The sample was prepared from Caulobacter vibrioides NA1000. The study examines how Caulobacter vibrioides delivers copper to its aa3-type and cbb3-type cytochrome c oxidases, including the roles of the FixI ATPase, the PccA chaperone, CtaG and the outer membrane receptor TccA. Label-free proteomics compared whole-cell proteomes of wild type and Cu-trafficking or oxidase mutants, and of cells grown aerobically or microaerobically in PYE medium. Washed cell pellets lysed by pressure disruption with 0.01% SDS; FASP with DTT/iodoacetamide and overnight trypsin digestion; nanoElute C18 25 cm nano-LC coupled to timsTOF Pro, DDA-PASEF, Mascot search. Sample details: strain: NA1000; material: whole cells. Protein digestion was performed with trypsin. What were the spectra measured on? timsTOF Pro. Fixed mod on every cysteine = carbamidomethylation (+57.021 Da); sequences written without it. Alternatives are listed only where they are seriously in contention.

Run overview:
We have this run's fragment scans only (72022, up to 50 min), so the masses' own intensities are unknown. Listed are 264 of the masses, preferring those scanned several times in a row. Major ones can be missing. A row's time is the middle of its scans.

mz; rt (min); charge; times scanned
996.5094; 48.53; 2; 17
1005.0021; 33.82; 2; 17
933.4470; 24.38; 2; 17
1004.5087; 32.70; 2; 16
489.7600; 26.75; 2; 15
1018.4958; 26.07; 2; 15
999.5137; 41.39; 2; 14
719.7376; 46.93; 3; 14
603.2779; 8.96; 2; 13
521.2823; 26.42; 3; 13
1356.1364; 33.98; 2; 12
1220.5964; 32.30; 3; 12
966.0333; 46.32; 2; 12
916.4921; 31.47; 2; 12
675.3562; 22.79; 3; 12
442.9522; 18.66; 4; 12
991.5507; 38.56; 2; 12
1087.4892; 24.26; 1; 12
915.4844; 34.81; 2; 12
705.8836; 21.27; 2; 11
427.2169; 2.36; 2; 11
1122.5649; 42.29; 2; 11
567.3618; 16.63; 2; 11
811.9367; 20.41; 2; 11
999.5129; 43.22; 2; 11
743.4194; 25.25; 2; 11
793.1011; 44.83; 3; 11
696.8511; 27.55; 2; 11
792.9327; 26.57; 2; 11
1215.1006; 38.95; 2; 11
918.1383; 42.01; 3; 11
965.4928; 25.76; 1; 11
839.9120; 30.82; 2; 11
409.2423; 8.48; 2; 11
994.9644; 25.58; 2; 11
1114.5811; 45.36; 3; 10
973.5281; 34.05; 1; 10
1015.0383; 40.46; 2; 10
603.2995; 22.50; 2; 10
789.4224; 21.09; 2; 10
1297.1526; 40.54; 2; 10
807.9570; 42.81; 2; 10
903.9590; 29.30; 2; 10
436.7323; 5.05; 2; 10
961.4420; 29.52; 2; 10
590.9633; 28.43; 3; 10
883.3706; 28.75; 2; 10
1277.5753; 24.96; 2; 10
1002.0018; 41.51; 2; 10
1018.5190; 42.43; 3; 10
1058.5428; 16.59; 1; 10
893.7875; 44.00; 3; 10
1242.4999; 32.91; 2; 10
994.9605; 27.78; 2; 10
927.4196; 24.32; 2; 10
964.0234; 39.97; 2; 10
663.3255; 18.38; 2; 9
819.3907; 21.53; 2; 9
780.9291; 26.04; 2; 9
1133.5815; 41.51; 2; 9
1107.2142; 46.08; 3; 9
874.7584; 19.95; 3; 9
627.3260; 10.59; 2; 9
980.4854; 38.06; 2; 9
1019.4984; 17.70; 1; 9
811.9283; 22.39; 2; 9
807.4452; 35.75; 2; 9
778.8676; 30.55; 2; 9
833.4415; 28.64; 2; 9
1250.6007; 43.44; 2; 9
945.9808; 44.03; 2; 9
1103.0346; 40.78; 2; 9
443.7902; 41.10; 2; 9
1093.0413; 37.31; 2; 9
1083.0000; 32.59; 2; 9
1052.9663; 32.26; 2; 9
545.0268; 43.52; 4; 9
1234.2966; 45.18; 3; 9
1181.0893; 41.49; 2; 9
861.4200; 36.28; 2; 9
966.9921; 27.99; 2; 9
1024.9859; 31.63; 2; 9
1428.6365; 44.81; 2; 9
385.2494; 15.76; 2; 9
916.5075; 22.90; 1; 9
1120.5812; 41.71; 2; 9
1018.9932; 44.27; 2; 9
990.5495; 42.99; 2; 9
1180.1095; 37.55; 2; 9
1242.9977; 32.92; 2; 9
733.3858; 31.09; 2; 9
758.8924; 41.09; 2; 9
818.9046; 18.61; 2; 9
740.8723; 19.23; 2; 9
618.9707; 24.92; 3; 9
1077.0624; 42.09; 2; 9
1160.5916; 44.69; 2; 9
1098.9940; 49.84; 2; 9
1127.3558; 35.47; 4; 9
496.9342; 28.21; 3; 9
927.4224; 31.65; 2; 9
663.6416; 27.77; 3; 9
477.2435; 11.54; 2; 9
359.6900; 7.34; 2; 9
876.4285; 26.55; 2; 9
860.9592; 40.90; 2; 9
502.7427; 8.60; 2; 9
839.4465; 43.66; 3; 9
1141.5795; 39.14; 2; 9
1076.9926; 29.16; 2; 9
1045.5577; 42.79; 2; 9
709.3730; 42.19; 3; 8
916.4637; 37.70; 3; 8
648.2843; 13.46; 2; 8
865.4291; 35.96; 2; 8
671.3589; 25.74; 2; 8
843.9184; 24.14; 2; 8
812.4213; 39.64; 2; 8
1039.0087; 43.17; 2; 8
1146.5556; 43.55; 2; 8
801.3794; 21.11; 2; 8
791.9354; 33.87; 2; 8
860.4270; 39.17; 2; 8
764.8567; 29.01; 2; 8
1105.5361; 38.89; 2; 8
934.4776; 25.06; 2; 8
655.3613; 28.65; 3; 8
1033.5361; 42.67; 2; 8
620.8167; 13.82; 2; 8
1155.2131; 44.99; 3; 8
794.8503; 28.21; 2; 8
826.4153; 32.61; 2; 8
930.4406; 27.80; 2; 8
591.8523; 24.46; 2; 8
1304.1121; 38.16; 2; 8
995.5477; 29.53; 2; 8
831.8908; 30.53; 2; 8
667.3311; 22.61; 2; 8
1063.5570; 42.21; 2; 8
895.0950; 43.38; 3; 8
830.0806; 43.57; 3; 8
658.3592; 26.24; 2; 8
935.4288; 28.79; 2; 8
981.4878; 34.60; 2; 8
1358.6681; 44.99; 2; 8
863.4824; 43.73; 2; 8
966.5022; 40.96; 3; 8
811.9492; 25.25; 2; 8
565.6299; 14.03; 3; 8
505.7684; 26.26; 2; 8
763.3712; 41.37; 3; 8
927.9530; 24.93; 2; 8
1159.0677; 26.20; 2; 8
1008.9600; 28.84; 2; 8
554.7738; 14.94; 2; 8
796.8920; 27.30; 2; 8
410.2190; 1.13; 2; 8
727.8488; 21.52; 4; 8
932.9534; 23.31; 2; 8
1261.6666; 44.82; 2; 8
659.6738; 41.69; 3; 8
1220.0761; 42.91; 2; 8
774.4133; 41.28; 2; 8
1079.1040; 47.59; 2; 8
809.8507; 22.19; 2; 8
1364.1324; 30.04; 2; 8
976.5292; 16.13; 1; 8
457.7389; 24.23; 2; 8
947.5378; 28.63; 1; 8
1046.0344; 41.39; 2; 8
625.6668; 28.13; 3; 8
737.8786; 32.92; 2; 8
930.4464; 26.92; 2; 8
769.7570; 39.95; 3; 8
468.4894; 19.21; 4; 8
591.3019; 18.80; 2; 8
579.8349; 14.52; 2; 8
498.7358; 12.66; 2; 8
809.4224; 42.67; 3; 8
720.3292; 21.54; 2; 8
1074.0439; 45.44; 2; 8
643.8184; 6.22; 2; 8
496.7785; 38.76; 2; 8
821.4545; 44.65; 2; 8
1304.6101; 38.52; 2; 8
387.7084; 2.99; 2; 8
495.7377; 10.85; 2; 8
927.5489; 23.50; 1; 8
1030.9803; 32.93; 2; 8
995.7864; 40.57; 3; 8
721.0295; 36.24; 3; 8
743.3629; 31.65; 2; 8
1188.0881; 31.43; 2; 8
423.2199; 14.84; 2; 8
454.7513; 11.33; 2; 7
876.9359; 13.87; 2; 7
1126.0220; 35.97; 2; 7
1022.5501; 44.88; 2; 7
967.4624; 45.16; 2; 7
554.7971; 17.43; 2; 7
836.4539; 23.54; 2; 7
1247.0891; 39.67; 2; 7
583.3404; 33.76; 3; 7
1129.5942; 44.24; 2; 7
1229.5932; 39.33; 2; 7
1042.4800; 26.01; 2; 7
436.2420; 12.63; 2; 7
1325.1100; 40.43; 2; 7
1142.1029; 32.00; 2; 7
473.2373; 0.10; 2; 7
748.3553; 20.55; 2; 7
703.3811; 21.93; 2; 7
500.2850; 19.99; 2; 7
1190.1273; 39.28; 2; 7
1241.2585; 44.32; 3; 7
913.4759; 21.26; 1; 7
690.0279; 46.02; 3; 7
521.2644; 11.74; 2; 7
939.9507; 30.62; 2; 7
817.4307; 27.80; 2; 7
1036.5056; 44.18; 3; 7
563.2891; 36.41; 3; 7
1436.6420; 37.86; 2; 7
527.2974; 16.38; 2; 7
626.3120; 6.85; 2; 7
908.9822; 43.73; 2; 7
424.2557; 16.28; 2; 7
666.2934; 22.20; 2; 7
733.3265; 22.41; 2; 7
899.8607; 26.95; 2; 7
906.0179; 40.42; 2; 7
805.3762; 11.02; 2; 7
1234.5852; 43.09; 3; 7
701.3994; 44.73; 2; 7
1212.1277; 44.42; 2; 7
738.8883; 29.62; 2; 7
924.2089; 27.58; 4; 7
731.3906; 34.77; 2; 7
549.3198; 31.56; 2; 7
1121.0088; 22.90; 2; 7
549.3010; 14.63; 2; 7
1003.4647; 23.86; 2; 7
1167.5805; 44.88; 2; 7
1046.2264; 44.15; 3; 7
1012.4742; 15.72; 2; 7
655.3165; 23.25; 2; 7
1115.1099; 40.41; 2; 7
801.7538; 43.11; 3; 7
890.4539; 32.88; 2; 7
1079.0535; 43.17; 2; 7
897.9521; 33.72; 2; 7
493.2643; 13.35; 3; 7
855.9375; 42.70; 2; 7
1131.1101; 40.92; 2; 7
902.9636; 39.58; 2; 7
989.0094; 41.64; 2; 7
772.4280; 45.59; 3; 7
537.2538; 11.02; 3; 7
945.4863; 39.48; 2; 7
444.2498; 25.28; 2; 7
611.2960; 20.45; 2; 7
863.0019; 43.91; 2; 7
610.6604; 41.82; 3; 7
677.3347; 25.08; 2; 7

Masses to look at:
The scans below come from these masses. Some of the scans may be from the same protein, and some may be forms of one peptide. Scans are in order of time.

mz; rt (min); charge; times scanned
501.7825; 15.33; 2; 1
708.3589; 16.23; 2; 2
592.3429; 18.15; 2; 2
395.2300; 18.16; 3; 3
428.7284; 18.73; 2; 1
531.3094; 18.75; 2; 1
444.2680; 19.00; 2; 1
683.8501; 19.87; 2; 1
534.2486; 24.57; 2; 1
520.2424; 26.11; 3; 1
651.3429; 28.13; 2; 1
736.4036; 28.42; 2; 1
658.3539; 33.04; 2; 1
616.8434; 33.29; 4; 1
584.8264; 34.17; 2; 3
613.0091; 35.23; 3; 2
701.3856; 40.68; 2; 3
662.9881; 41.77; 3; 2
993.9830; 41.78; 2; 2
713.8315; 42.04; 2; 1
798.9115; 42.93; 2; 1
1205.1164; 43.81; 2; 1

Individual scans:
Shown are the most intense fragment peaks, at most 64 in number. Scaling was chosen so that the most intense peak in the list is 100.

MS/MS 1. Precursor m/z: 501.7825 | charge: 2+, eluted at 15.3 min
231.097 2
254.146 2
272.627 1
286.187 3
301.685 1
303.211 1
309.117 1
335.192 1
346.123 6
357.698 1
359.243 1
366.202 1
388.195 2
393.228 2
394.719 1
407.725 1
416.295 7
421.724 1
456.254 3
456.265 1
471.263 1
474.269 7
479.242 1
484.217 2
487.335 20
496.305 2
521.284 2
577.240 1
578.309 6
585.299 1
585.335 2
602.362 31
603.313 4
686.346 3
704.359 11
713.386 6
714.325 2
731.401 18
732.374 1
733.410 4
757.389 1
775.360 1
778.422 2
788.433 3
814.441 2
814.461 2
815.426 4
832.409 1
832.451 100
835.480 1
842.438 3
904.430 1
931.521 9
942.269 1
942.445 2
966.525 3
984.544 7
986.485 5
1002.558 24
Best candidate: AVTEDAIRK (confidence 99%)
Ions assigned: 832.451 (y7), 602.362 (y5), 1002.558 (p), 487.335 (y4), 731.401 (y6), 931.521 (y8), 416.295 (y3), 713.386 (y6-H2O), 346.123 (internal TED), 815.426 (y7-NH3), 456.254 (internal DAIR), 286.187 (y2-NH3), 585.335 (y5-NH3), 231.097 (internal TE), 814.441 (y7-H2O), 254.146 (b3-H2O), 301.685 (y5 2+), 366.202 (y6 2+), 407.725 (y7-H2O 2+), 303.211 (y2)

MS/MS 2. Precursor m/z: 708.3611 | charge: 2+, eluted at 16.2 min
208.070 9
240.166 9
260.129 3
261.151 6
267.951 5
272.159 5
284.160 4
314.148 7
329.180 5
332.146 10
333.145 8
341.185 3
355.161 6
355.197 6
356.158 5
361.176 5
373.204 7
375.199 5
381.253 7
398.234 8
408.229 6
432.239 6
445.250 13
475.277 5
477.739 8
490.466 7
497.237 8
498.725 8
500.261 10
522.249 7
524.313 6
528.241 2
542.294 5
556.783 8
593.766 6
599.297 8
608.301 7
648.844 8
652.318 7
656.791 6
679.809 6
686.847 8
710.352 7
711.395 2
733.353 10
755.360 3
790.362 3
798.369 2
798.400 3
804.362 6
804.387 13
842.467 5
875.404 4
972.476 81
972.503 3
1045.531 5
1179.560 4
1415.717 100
Best candidate: LSTAAPAADEKADR (confidence 99%)
Ions assigned: 1415.717 (p), 972.476 (y9), 804.387 (y7), 733.353 (y6), 599.297 (y12-H2O 2+), 477.739 (y9-H2O 2+), 373.204 (b4), 608.301 (y12 2+), 355.161 (internal PAAD), 355.197 (b4-H2O), 361.176 (y3), 329.180 (internal EKA), 284.160 (b3-H2O), 798.400 (b9), 341.185 (internal TAAP)

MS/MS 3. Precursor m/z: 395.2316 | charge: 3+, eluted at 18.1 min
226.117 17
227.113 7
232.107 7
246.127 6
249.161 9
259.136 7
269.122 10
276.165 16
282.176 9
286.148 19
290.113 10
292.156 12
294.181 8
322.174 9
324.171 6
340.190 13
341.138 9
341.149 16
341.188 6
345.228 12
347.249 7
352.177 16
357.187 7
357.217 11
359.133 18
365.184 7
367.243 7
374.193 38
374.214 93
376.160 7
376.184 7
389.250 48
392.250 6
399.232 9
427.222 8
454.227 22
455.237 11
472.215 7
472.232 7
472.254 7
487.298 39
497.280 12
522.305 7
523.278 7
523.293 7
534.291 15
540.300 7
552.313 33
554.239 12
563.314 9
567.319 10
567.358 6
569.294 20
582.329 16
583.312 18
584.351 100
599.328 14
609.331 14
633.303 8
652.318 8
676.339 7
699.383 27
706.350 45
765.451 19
Best candidate: KLDKDPLAQR (confidence 99%)
Ions assigned: 584.351 (y5), 374.214 (y3), 487.298 (y4), 699.383 (y6), 286.148 (y2-NH3), 583.312 (b5-NH3), 582.329 (b5-H2O), 340.190 (b3-NH3), 292.156 (b5-NH3 2+), 357.217 (b3), 567.319 (y5-NH3), 357.187 (y3-NH3), 341.188 (y6-H2O 2+)

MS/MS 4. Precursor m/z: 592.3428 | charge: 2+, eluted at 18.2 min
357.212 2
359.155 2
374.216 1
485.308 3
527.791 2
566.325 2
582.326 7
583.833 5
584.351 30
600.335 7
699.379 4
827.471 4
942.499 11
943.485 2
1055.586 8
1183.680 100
Same neutral mass as scan 3, at another charge and at about the same time. The peaks in common include that scan's b3, y3, y5 and y6.
Best candidate: KLDKDPLAQR (confidence 99%)
Ions assigned: 1183.680 (p), 584.351 (y5), 942.499 (y8), 1055.586 (y9), 600.335 (b5), 582.326 (b5-H2O), 583.833 (p-NH3 2+), 827.471 (y7), 699.379 (y6), 485.308 (b4), 357.212 (b3), 359.155 (internal DKD), 374.216 (y3)

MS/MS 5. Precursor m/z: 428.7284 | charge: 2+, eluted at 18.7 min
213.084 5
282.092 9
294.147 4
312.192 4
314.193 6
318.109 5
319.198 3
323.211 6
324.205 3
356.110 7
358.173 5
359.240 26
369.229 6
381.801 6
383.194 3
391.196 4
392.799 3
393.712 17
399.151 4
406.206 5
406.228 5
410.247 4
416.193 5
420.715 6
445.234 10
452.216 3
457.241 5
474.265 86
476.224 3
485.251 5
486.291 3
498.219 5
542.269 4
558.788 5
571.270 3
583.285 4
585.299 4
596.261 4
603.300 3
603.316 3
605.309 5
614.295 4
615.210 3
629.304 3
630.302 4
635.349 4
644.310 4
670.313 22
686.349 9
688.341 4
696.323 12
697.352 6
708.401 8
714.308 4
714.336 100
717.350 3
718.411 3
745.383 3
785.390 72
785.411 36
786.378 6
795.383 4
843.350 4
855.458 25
Best candidate: AVT[Dehydrated]EDAIR (confidence 80%); AVTE[Dehydrated]DAIR (confidence 5%)
These differ only in where the modification sits.
Ions assigned for the first candidate: 474.265 (y4), 785.411 (y7), 359.240 (y3), 686.349 (y6), 457.241 (y4-NH3), 498.219 (b5), 399.151 (internal T[Dehydrated]EDA), 585.299 (y5-H2O), 383.194 (b4), 603.316 (y5)

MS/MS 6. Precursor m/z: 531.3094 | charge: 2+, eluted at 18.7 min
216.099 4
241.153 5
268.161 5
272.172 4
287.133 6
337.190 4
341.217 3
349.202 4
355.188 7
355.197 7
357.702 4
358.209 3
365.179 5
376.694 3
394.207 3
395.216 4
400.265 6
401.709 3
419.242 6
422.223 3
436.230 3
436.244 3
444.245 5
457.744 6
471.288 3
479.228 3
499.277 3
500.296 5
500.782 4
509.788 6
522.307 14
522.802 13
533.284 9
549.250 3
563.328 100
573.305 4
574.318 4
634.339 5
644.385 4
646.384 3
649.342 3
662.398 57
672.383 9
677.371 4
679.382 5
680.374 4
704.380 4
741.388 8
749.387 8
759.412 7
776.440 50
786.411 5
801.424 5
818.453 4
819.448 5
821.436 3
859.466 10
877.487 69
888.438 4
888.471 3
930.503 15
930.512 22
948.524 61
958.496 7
Best candidate: LATNVYRPK (confidence 99%)
Ions assigned: 563.328 (y4), 877.487 (y7), 948.524 (y8), 662.398 (y5), 776.440 (y6), 930.512 (y8-H2O), 522.307 (p-H2O 2+), 533.284 (internal NVYR), 759.412 (y6-NH3), 400.265 (y3), 287.133 (internal ATN), 419.242 (internal VYR), 801.424 (b7-NH3), 216.099 (internal TN), 818.453 (b7)

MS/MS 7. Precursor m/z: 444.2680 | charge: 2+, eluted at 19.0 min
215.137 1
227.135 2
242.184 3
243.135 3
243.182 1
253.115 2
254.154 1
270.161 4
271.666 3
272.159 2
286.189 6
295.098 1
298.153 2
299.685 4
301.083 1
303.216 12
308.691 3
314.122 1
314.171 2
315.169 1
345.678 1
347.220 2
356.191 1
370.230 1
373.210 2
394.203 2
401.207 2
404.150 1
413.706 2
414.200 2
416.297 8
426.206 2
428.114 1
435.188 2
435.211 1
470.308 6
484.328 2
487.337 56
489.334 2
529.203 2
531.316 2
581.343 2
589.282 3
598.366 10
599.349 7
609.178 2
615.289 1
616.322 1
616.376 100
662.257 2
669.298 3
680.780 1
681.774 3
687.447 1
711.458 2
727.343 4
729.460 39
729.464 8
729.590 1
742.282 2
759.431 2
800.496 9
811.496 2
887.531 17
Best candidate: SALEAIKR (confidence 99%)
Ions assigned: 616.376 (y5), 487.337 (y4), 729.460 (y6), 887.531 (p), 303.216 (y2), 598.366 (y5-H2O), 800.496 (y7), 416.297 (y3), 599.349 (y5-NH3), 470.308 (y4-NH3), 286.189 (y2-NH3), 299.685 (y5-H2O 2+), 243.135 (internal LE), 308.691 (y5 2+), 242.184 (internal IK), 711.458 (y6-H2O), 272.159 (b3), 373.210 (a4), 314.171 (internal ALE), 401.207 (b4), 215.137 (internal LE-CO), 254.154 (b3-H2O)

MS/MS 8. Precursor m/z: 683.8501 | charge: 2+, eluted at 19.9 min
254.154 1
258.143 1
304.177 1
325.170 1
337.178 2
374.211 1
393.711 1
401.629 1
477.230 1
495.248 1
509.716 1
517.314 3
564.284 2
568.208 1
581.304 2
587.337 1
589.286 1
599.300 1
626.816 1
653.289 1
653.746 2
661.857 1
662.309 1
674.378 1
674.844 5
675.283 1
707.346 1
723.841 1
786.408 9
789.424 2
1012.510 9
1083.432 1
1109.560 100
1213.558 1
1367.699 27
Best candidate: EKPPEPGDTAVAR (confidence 60%)
Ions assigned: 1109.560 (y11), 1012.510 (y10), 786.408 (y8), 674.844 (p-H2O 2+), 517.314 (y5), 581.304 (b5), 393.711 (y8 2+), 258.143 (b2)

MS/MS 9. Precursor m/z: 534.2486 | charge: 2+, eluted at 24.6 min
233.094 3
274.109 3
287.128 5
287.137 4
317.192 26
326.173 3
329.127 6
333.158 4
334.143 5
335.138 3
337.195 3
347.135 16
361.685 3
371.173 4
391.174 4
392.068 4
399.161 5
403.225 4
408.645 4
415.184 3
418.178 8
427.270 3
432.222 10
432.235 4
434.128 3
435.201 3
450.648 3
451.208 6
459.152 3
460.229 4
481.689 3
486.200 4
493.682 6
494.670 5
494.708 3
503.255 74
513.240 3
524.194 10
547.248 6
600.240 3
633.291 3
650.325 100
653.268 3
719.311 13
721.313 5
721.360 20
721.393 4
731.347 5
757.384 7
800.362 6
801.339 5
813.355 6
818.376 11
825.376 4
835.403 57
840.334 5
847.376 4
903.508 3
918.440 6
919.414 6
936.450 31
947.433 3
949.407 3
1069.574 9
Best candidate: MTNAFADAAR (confidence 99%)
Ions assigned: 650.325 (y6), 503.255 (y5), 835.403 (y8), 936.450 (y9), 317.192 (y3), 721.360 (y7), 347.135 (b3), 818.376 (y8-NH3), 432.222 (y4), 418.178 (b4), 329.127 (b3-H2O), 918.440 (y9-H2O), 633.291 (y6-NH3), 233.094 (b2)

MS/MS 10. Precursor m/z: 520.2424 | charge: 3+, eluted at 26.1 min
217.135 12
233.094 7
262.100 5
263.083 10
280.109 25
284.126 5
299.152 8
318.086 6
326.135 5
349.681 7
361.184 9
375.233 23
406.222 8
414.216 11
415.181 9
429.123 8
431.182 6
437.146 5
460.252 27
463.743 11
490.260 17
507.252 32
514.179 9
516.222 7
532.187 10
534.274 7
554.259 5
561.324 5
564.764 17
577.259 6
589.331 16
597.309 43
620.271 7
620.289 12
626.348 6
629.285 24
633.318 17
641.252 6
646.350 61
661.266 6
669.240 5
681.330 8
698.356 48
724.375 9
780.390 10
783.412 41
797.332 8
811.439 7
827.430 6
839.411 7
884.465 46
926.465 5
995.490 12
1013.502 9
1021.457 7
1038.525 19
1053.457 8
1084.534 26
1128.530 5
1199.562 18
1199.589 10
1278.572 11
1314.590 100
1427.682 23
Best candidate: MIDDAETHGVDLSR (confidence 99%)
Ions assigned: 1314.590 (y12), 646.350 (y6), 884.465 (y8), 783.412 (y7), 507.252 (y9 2+), 1084.534 (y10), 375.233 (y3), 1427.682 (y13), 1199.562 (y11), 490.260 (y4), 589.331 (y5), 217.135 (a2), 995.490 (y9-H2O), 415.181 (internal IDDA), 1013.502 (y9)

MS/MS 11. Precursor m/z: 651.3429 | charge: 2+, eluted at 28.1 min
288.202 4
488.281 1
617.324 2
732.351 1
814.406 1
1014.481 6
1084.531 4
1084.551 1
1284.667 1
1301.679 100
Best candidate: KAEREAEEAIR (confidence 90%)
Ions assigned: 1301.679 (p), 1014.481 (b9), 288.202 (y2), 1084.531 (y9-H2O), 617.324 (y5), 488.281 (y4), 814.406 (b7)

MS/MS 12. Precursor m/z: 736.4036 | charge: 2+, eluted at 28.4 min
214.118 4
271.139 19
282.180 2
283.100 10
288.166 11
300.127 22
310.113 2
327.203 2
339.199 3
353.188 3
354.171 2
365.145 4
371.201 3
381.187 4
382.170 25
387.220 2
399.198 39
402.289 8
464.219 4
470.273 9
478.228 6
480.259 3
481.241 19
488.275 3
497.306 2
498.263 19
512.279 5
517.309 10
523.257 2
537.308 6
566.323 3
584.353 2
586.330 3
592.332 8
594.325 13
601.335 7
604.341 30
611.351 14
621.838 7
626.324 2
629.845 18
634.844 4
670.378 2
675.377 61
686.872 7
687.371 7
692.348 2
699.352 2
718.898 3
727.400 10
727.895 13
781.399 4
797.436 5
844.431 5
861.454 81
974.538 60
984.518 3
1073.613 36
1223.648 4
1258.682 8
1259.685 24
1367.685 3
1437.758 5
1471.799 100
Best candidate: VNGQVIWASDVKR (confidence 99%)
Ions assigned: 1471.799 (p), 861.454 (y7), 675.377 (y6), 974.538 (y8), 399.198 (b4), 1073.613 (y9), 604.341 (y5), 382.170 (b4-NH3), 300.127 (internal NGQ), 271.139 (b3), 498.263 (b5), 481.241 (b5-NH3), 629.845 (y11 2+), 611.351 (b6), 727.895 (p-NH3 2+), 594.325 (b6-NH3), 517.309 (y4), 727.400 (p-H2O 2+), 470.273 (a5), 1258.682 (y11), 592.332 (y10-H2O 2+), 687.371 (y12 2+ isotope), 686.872 (y12 2+), 601.335 (y10 2+), 537.308 (y9 2+), 844.431 (y7-NH3), 797.436 (b7), 214.118 (b2), 381.187 (b4-H2O), 371.201 (a4), 480.259 (b5-H2O), 586.330 (y5-H2O)

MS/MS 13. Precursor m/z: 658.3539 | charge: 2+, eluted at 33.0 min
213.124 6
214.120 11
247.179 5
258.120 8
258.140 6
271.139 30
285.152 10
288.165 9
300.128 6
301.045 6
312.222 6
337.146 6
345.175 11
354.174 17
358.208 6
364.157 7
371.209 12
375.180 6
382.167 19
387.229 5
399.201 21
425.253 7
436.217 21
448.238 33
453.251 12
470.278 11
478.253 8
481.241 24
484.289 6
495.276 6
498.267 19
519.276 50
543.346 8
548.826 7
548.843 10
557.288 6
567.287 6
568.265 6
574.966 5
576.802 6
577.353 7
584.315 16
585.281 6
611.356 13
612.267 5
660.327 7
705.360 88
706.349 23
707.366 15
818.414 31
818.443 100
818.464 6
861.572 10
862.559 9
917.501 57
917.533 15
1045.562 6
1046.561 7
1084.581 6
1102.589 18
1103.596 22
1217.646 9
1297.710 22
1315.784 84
Relative to scan 12, this peptide measures about 156.10 Da lighter. Shared peaks include scan 12's b2, b3, b4, b5 and b6. Moved by the same mass: scan 12's y5 to 448.238 (y4 here), y6 to 519.276 (y5 here), y7 to 705.360 (y6 here), y8 to 818.443 (y7 here), y9 to 917.501 (y8 here).
Best candidate: VNGQVIWASDVK (confidence 99%)
Ions assigned: 818.443 (y7), 705.360 (y6), 917.501 (y8), 519.276 (y5), 448.238 (y4), 271.139 (b3), 481.241 (b5-NH3), 1103.596 (y10 isotope), 399.201 (b4), 382.167 (b4-NH3), 498.267 (b5), 1102.589 (y10), 611.356 (b6), 371.209 (internal IWA), 470.278 (internal VIWA), 214.120 (b2), 1046.561 (y9 isotope), 300.128 (internal NGQ), 1045.562 (y9), 1084.581 (y10-H2O)

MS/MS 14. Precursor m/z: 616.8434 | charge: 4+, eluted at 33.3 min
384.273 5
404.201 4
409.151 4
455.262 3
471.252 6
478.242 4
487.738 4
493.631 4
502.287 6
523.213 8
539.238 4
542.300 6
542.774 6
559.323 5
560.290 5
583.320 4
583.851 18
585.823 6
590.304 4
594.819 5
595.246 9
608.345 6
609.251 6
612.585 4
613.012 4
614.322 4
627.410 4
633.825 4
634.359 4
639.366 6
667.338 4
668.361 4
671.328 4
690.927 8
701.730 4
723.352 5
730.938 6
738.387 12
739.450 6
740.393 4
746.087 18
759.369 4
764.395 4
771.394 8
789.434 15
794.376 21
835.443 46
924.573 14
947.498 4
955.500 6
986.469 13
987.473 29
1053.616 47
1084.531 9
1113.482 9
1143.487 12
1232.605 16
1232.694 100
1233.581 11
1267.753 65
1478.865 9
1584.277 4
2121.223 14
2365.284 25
Best candidate: VEDKRTEEPITLEAARPQIIR (confidence 99%)
Ions assigned: 1267.753 (y11), 1053.616 (y9), 987.473 (b8), 2365.284 (y20), 583.851 (y10 2+), 746.087 (y19 3+), 924.573 (y8), 2121.223 (y18), 1084.531 (b9), 690.927 (y12 2+), 471.252 (b12 3+), 542.774 (b9 2+), 730.938 (y13-NH3 2+), 739.450 (y13 2+), 613.012 (y16 3+), 612.585 (p-NH3 4+), 590.304 (b10-H2O 2+)

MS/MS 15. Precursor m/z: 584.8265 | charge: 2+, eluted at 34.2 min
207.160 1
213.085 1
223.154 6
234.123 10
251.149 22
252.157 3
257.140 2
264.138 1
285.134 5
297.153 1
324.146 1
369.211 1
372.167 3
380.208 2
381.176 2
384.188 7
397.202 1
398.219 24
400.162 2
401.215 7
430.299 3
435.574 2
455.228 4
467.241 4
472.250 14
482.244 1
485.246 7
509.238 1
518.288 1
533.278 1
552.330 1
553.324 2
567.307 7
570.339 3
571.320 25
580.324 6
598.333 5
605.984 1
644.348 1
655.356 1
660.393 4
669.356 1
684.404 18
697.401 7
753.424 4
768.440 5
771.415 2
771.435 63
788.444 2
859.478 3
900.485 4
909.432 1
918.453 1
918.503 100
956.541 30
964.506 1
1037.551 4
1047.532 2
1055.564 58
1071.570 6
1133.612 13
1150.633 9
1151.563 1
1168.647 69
Best candidate: LHFSLVAPER (confidence 99%)
Ions assigned: 918.503 (y8), 1168.647 (p), 771.435 (y7), 1055.564 (y9), 571.320 (y5), 398.219 (b3), 251.149 (b2), 684.404 (y6), 472.250 (y4), 485.246 (b4), 401.215 (y3), 384.188 (y3-NH3), 697.401 (b6), 223.154 (a2), 580.324 (b5-H2O), 598.333 (b5), 768.440 (b7), 285.134 (internal HF), 467.241 (b4-H2O), 455.228 (y4-NH3), 753.424 (y7-H2O), 900.485 (y8-H2O), 1037.551 (y9-H2O), 372.167 (internal HFS), 570.339 (a5), 380.208 (b3-H2O), 257.140 (internal HF-CO)

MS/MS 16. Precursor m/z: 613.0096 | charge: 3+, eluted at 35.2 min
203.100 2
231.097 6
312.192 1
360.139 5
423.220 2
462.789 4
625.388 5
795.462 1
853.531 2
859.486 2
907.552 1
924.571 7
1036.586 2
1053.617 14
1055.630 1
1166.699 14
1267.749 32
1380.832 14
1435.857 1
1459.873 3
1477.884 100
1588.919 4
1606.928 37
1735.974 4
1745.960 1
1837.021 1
Against scan 14, this peptide measures about 627.34 Da lighter. Recurring here: scan 14's y8, y9 and y11. Shifted by that mass: scan 14's b8 to 360.139 (b3 here).
Best candidate: TEEPITLEAARPQIIR (confidence 99%)
Ions assigned: 1477.884 (y13), 1606.928 (y14), 1267.749 (y11), 1166.699 (y10), 1380.832 (y12), 1053.617 (y9), 924.571 (y8), 231.097 (b2), 360.139 (b3), 1735.974 (y15), 1588.919 (y14-H2O), 462.789 (y8 2+), 1459.873 (y13-H2O), 853.531 (y7), 1036.586 (y9-NH3), 203.100 (a2), 859.486 (y15-H2O 2+), 312.192 (internal PIT), 907.552 (y8-NH3), 1837.021 (p)

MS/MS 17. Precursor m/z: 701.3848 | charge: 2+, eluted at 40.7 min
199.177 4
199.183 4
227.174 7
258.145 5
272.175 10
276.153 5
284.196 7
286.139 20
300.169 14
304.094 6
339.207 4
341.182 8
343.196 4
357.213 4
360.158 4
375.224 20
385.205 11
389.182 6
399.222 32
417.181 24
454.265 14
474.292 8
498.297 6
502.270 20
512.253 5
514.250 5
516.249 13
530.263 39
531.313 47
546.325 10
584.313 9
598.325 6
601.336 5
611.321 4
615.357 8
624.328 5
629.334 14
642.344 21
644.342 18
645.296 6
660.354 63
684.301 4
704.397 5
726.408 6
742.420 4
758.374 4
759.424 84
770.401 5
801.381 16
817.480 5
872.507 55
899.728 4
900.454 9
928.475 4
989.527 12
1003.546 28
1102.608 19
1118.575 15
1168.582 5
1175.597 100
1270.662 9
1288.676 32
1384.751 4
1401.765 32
Best candidate: ILGDMLVEGVVEK (confidence 99%)
Ions assigned: 1175.597 (y11), 759.424 (y7), 660.354 (y6), 872.507 (y8), 531.313 (y5), 530.263 (b5), 399.222 (b4), 1288.676 (y12), 1401.765 (p), 1003.546 (y9), 417.181 (internal LGDM), 642.344 (y6-H2O), 375.224 (y3), 286.139 (internal LGD), 502.270 (a5), 1118.575 (y10), 385.205 (internal VEGV), 1270.662 (y12-H2O), 474.292 (y4), 284.196 (b3), 227.174 (b2), 304.094 (internal GDM), 276.153 (y2), 512.253 (b5-H2O), 258.145 (y2-H2O), 742.420 (b7), 357.213 (y3-H2O), 360.158 (internal DML), 928.475 (b9), 199.183 (a2)

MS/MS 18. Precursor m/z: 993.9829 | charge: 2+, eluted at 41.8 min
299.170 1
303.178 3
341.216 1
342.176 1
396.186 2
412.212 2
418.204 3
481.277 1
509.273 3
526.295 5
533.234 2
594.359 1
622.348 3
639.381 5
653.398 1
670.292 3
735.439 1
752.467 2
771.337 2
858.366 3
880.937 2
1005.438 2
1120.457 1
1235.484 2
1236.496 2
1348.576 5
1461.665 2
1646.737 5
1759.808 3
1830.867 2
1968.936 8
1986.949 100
Best candidate: GVAINALLDDFSTHDDGAR (confidence 99%)
Ions assigned: 1986.949 (p), 1348.576 (y12), 1646.737 (y15), 639.381 (b7), 526.295 (b6), 1759.808 (y16), 509.273 (b6-NH3), 303.178 (y3), 858.366 (y8), 622.348 (b7-NH3), 670.292 (y6), 418.204 (y4), 1830.867 (y17), 1236.496 (y11 isotope), 771.337 (y7), 752.467 (b8), 1235.484 (y11), 1461.665 (y13), 533.234 (y5), 1005.438 (y9), 1120.457 (y10), 299.170 (internal AIN), 735.439 (b8-NH3), 341.216 (b4)

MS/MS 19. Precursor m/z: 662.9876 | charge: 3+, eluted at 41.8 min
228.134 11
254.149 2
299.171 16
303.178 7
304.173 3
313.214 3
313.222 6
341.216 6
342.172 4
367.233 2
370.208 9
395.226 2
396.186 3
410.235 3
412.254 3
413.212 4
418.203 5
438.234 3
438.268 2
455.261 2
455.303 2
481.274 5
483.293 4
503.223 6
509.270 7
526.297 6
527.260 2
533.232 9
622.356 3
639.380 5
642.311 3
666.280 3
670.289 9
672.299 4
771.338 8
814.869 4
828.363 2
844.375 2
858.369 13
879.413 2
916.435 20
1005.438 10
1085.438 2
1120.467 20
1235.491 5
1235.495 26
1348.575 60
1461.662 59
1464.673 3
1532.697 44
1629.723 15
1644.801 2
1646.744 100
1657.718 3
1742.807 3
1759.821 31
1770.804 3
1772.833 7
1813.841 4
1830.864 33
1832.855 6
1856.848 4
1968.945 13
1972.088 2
Same neutral mass as scan 18, in a different charge state and at about the same time. Shared peaks include scan 18's y9, y10, y11, y12, y13, y15, y16 and y17.
Best candidate: GVAINALLDDFSTHDDGAR (confidence 99%)
Ions assigned: 1646.744 (y15), 1348.575 (y12), 1461.662 (y13), 1532.697 (y14), 1830.864 (y17), 1759.821 (y16), 1120.467 (y10), 299.171 (internal AIN), 1629.723 (y15-NH3), 858.369 (y8), 228.134 (b3), 1005.438 (y9), 670.289 (y6), 370.208 (internal AINA), 533.232 (y5), 771.338 (y7), 509.270 (b6-NH3), 303.178 (y3), 341.216 (b4), 313.222 (a4), 503.223 (y9 2+), 526.297 (b6), 418.203 (y4), 1235.491 (y11), 639.380 (b7), 1813.841 (y17-NH3), 814.869 (y15-H2O 2+), 438.234 (b5-NH3), 1742.807 (y16-NH3), 412.254 (internal INAL), 622.356 (b7-NH3), 666.280 (y12-NH3 2+), 455.261 (b5)

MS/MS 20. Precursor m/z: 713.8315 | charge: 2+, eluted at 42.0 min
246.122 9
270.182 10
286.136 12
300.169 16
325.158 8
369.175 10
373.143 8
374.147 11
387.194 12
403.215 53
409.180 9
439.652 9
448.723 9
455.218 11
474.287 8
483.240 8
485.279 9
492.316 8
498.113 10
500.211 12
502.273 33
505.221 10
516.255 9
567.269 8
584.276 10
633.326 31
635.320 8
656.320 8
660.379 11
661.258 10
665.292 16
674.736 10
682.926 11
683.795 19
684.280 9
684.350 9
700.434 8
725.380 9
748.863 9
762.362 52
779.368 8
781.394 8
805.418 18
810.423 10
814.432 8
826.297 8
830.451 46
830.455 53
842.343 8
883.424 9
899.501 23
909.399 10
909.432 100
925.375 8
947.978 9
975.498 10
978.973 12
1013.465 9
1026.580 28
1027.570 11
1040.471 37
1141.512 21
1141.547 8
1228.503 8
Best candidate: ADVTMFEMVPMR (confidence 99%)
Ions assigned: 909.432 (y7), 403.215 (y3), 762.362 (y6), 1040.471 (y8), 502.273 (y4), 633.326 (y5), 1141.512 (y9), 665.292 (b6), 387.194 (b4), 500.211 (b5-H2O), 286.136 (b3), 455.218 (y7 2+), 369.175 (b4-H2O), 925.375 (b8)

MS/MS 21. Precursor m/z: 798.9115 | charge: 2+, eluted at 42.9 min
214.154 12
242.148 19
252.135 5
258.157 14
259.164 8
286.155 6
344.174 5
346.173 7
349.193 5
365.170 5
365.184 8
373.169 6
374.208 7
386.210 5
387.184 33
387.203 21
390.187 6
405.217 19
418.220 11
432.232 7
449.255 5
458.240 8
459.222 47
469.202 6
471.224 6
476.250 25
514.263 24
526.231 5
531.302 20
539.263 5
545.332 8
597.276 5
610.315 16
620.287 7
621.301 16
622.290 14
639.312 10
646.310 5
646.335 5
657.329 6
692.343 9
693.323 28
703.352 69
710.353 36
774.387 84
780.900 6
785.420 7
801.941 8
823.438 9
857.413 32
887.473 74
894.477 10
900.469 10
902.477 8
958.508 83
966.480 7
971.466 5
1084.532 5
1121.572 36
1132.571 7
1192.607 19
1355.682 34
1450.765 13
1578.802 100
Best candidate: QIYAYAIAGDLGWR (confidence 99%)
Ions assigned: 774.387 (y7), 958.508 (y9), 887.473 (y8), 703.352 (y6), 459.222 (b4-NH3), 1121.572 (y10), 710.353 (b6), 1355.682 (y12), 693.323 (b6-NH3), 476.250 (b4), 387.203 (b3-H2O), 531.302 (y4), 242.148 (b2), 1192.607 (y11), 405.217 (b3), 621.301 (b5-H2O), 622.290 (b5-NH3), 1450.765 (y13-H2O), 214.154 (a2), 418.220 (y3), 894.477 (b8), 639.312 (b5), 692.343 (b6-H2O), 823.438 (b7), 458.240 (b4-H2O), 646.335 (y5), 344.174 (y2-NH3)

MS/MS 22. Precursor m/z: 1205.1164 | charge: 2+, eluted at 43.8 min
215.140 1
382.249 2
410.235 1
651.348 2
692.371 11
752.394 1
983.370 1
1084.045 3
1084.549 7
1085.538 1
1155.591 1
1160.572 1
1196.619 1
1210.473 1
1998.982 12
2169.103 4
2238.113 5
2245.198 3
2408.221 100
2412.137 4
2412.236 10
Best candidate: no reliable match
A peptide near this m/z would explain some peaks: VAAPAPGQPGQSFTYALTFESLR [z=2] - 651.348 (y5), 692.371 (b8), 752.394 (y6), 1998.982 (y18), 2238.113 (y21)

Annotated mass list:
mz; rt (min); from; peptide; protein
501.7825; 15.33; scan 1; AVTEDAIRK; Parvulin-like PPIase (A0A0H3CAX1)
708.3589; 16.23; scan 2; LSTAAPAADEKADR; Acyl esterase protein (A0A0H3C6W3)
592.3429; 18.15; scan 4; KLDKDPLAQR; Parvulin-like PPIase (A0A0H3CAX1)
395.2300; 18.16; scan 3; KLDKDPLAQR; Parvulin-like PPIase (A0A0H3CAX1)
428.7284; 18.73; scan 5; AVT[Dehydrated]EDAIR (site uncertain); Parvulin-like PPIase (A0A0H3CAX1)
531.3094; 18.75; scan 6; LATNVYRPK; Acyl esterase protein (A0A0H3C6W3)
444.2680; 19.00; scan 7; SALEAIKR; Acyl esterase protein (A0A0H3C6W3)
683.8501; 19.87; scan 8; EKPPEPGDTAVAR (uncertain); Parvulin-like PPIase (A0A0H3CAX1), if the peptide is right
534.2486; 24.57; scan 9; MTNAFADAAR; N-acyl-D-glucosamine 2-epimerase (A0A0H3CCZ1)
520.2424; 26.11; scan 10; MIDDAETHGVDLSR; N-acyl-D-glucosamine 2-epimerase (A0A0H3CCZ1)
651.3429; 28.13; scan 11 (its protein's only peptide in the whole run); KAEREAEEAIR; Bacteriophage tail tape measure N-terminal domain-containing protein (A0A290N0A2) (rests on one peptide)
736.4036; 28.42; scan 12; VNGQVIWASDVKR; Parvulin-like PPIase (A0A0H3CAX1)
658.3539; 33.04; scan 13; VNGQVIWASDVK; Parvulin-like PPIase (A0A0H3CAX1)
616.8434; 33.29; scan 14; VEDKRTEEPITLEAARPQIIR; Parvulin-like PPIase (A0A0H3CAX1)
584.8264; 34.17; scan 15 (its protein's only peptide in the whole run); LHFSLVAPER; atpC (rests on one peptide)
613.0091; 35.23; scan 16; TEEPITLEAARPQIIR; Parvulin-like PPIase (A0A0H3CAX1)
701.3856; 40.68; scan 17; ILGDMLVEGVVEK; Parvulin-like PPIase (A0A0H3CAX1)
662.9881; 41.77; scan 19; GVAINALLDDFSTHDDGAR; N-acyl-D-glucosamine 2-epimerase (A0A0H3CCZ1)
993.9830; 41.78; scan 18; GVAINALLDDFSTHDDGAR; N-acyl-D-glucosamine 2-epimerase (A0A0H3CCZ1)
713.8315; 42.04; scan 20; ADVTMFEMVPMR; Acyl esterase protein (A0A0H3C6W3)
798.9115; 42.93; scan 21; QIYAYAIAGDLGWR; N-acyl-D-glucosamine 2-epimerase (A0A0H3CCZ1)
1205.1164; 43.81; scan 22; no label; -

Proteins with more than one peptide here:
- Scans 1, 3, 4, 5, 12, 13, 14, 16 and 17: 8 peptides of Parvulin-like PPIase (CCNA_03163, A0A0H3CAX1). These scans cover residues 45-57, 99-108, 117-138 and 238-258 of its 323 residues. Scan 8 may belong here too.
- Scans 2, 6, 7 and 20: 4 peptides of Acyl esterase protein (CCNA_00989, A0A0H3C6W3). These scans cover residues 41-52, 57-65, 92-99 and 435-448 of its 633 residues.
- Scans 9, 10, 18, 19 and 21: 4 peptides of N-acyl-D-glucosamine 2-epimerase (CCNA_03732, A0A0H3CCZ1). These scans cover residues 1-10, 62-75 and 270-302 of its 386 residues.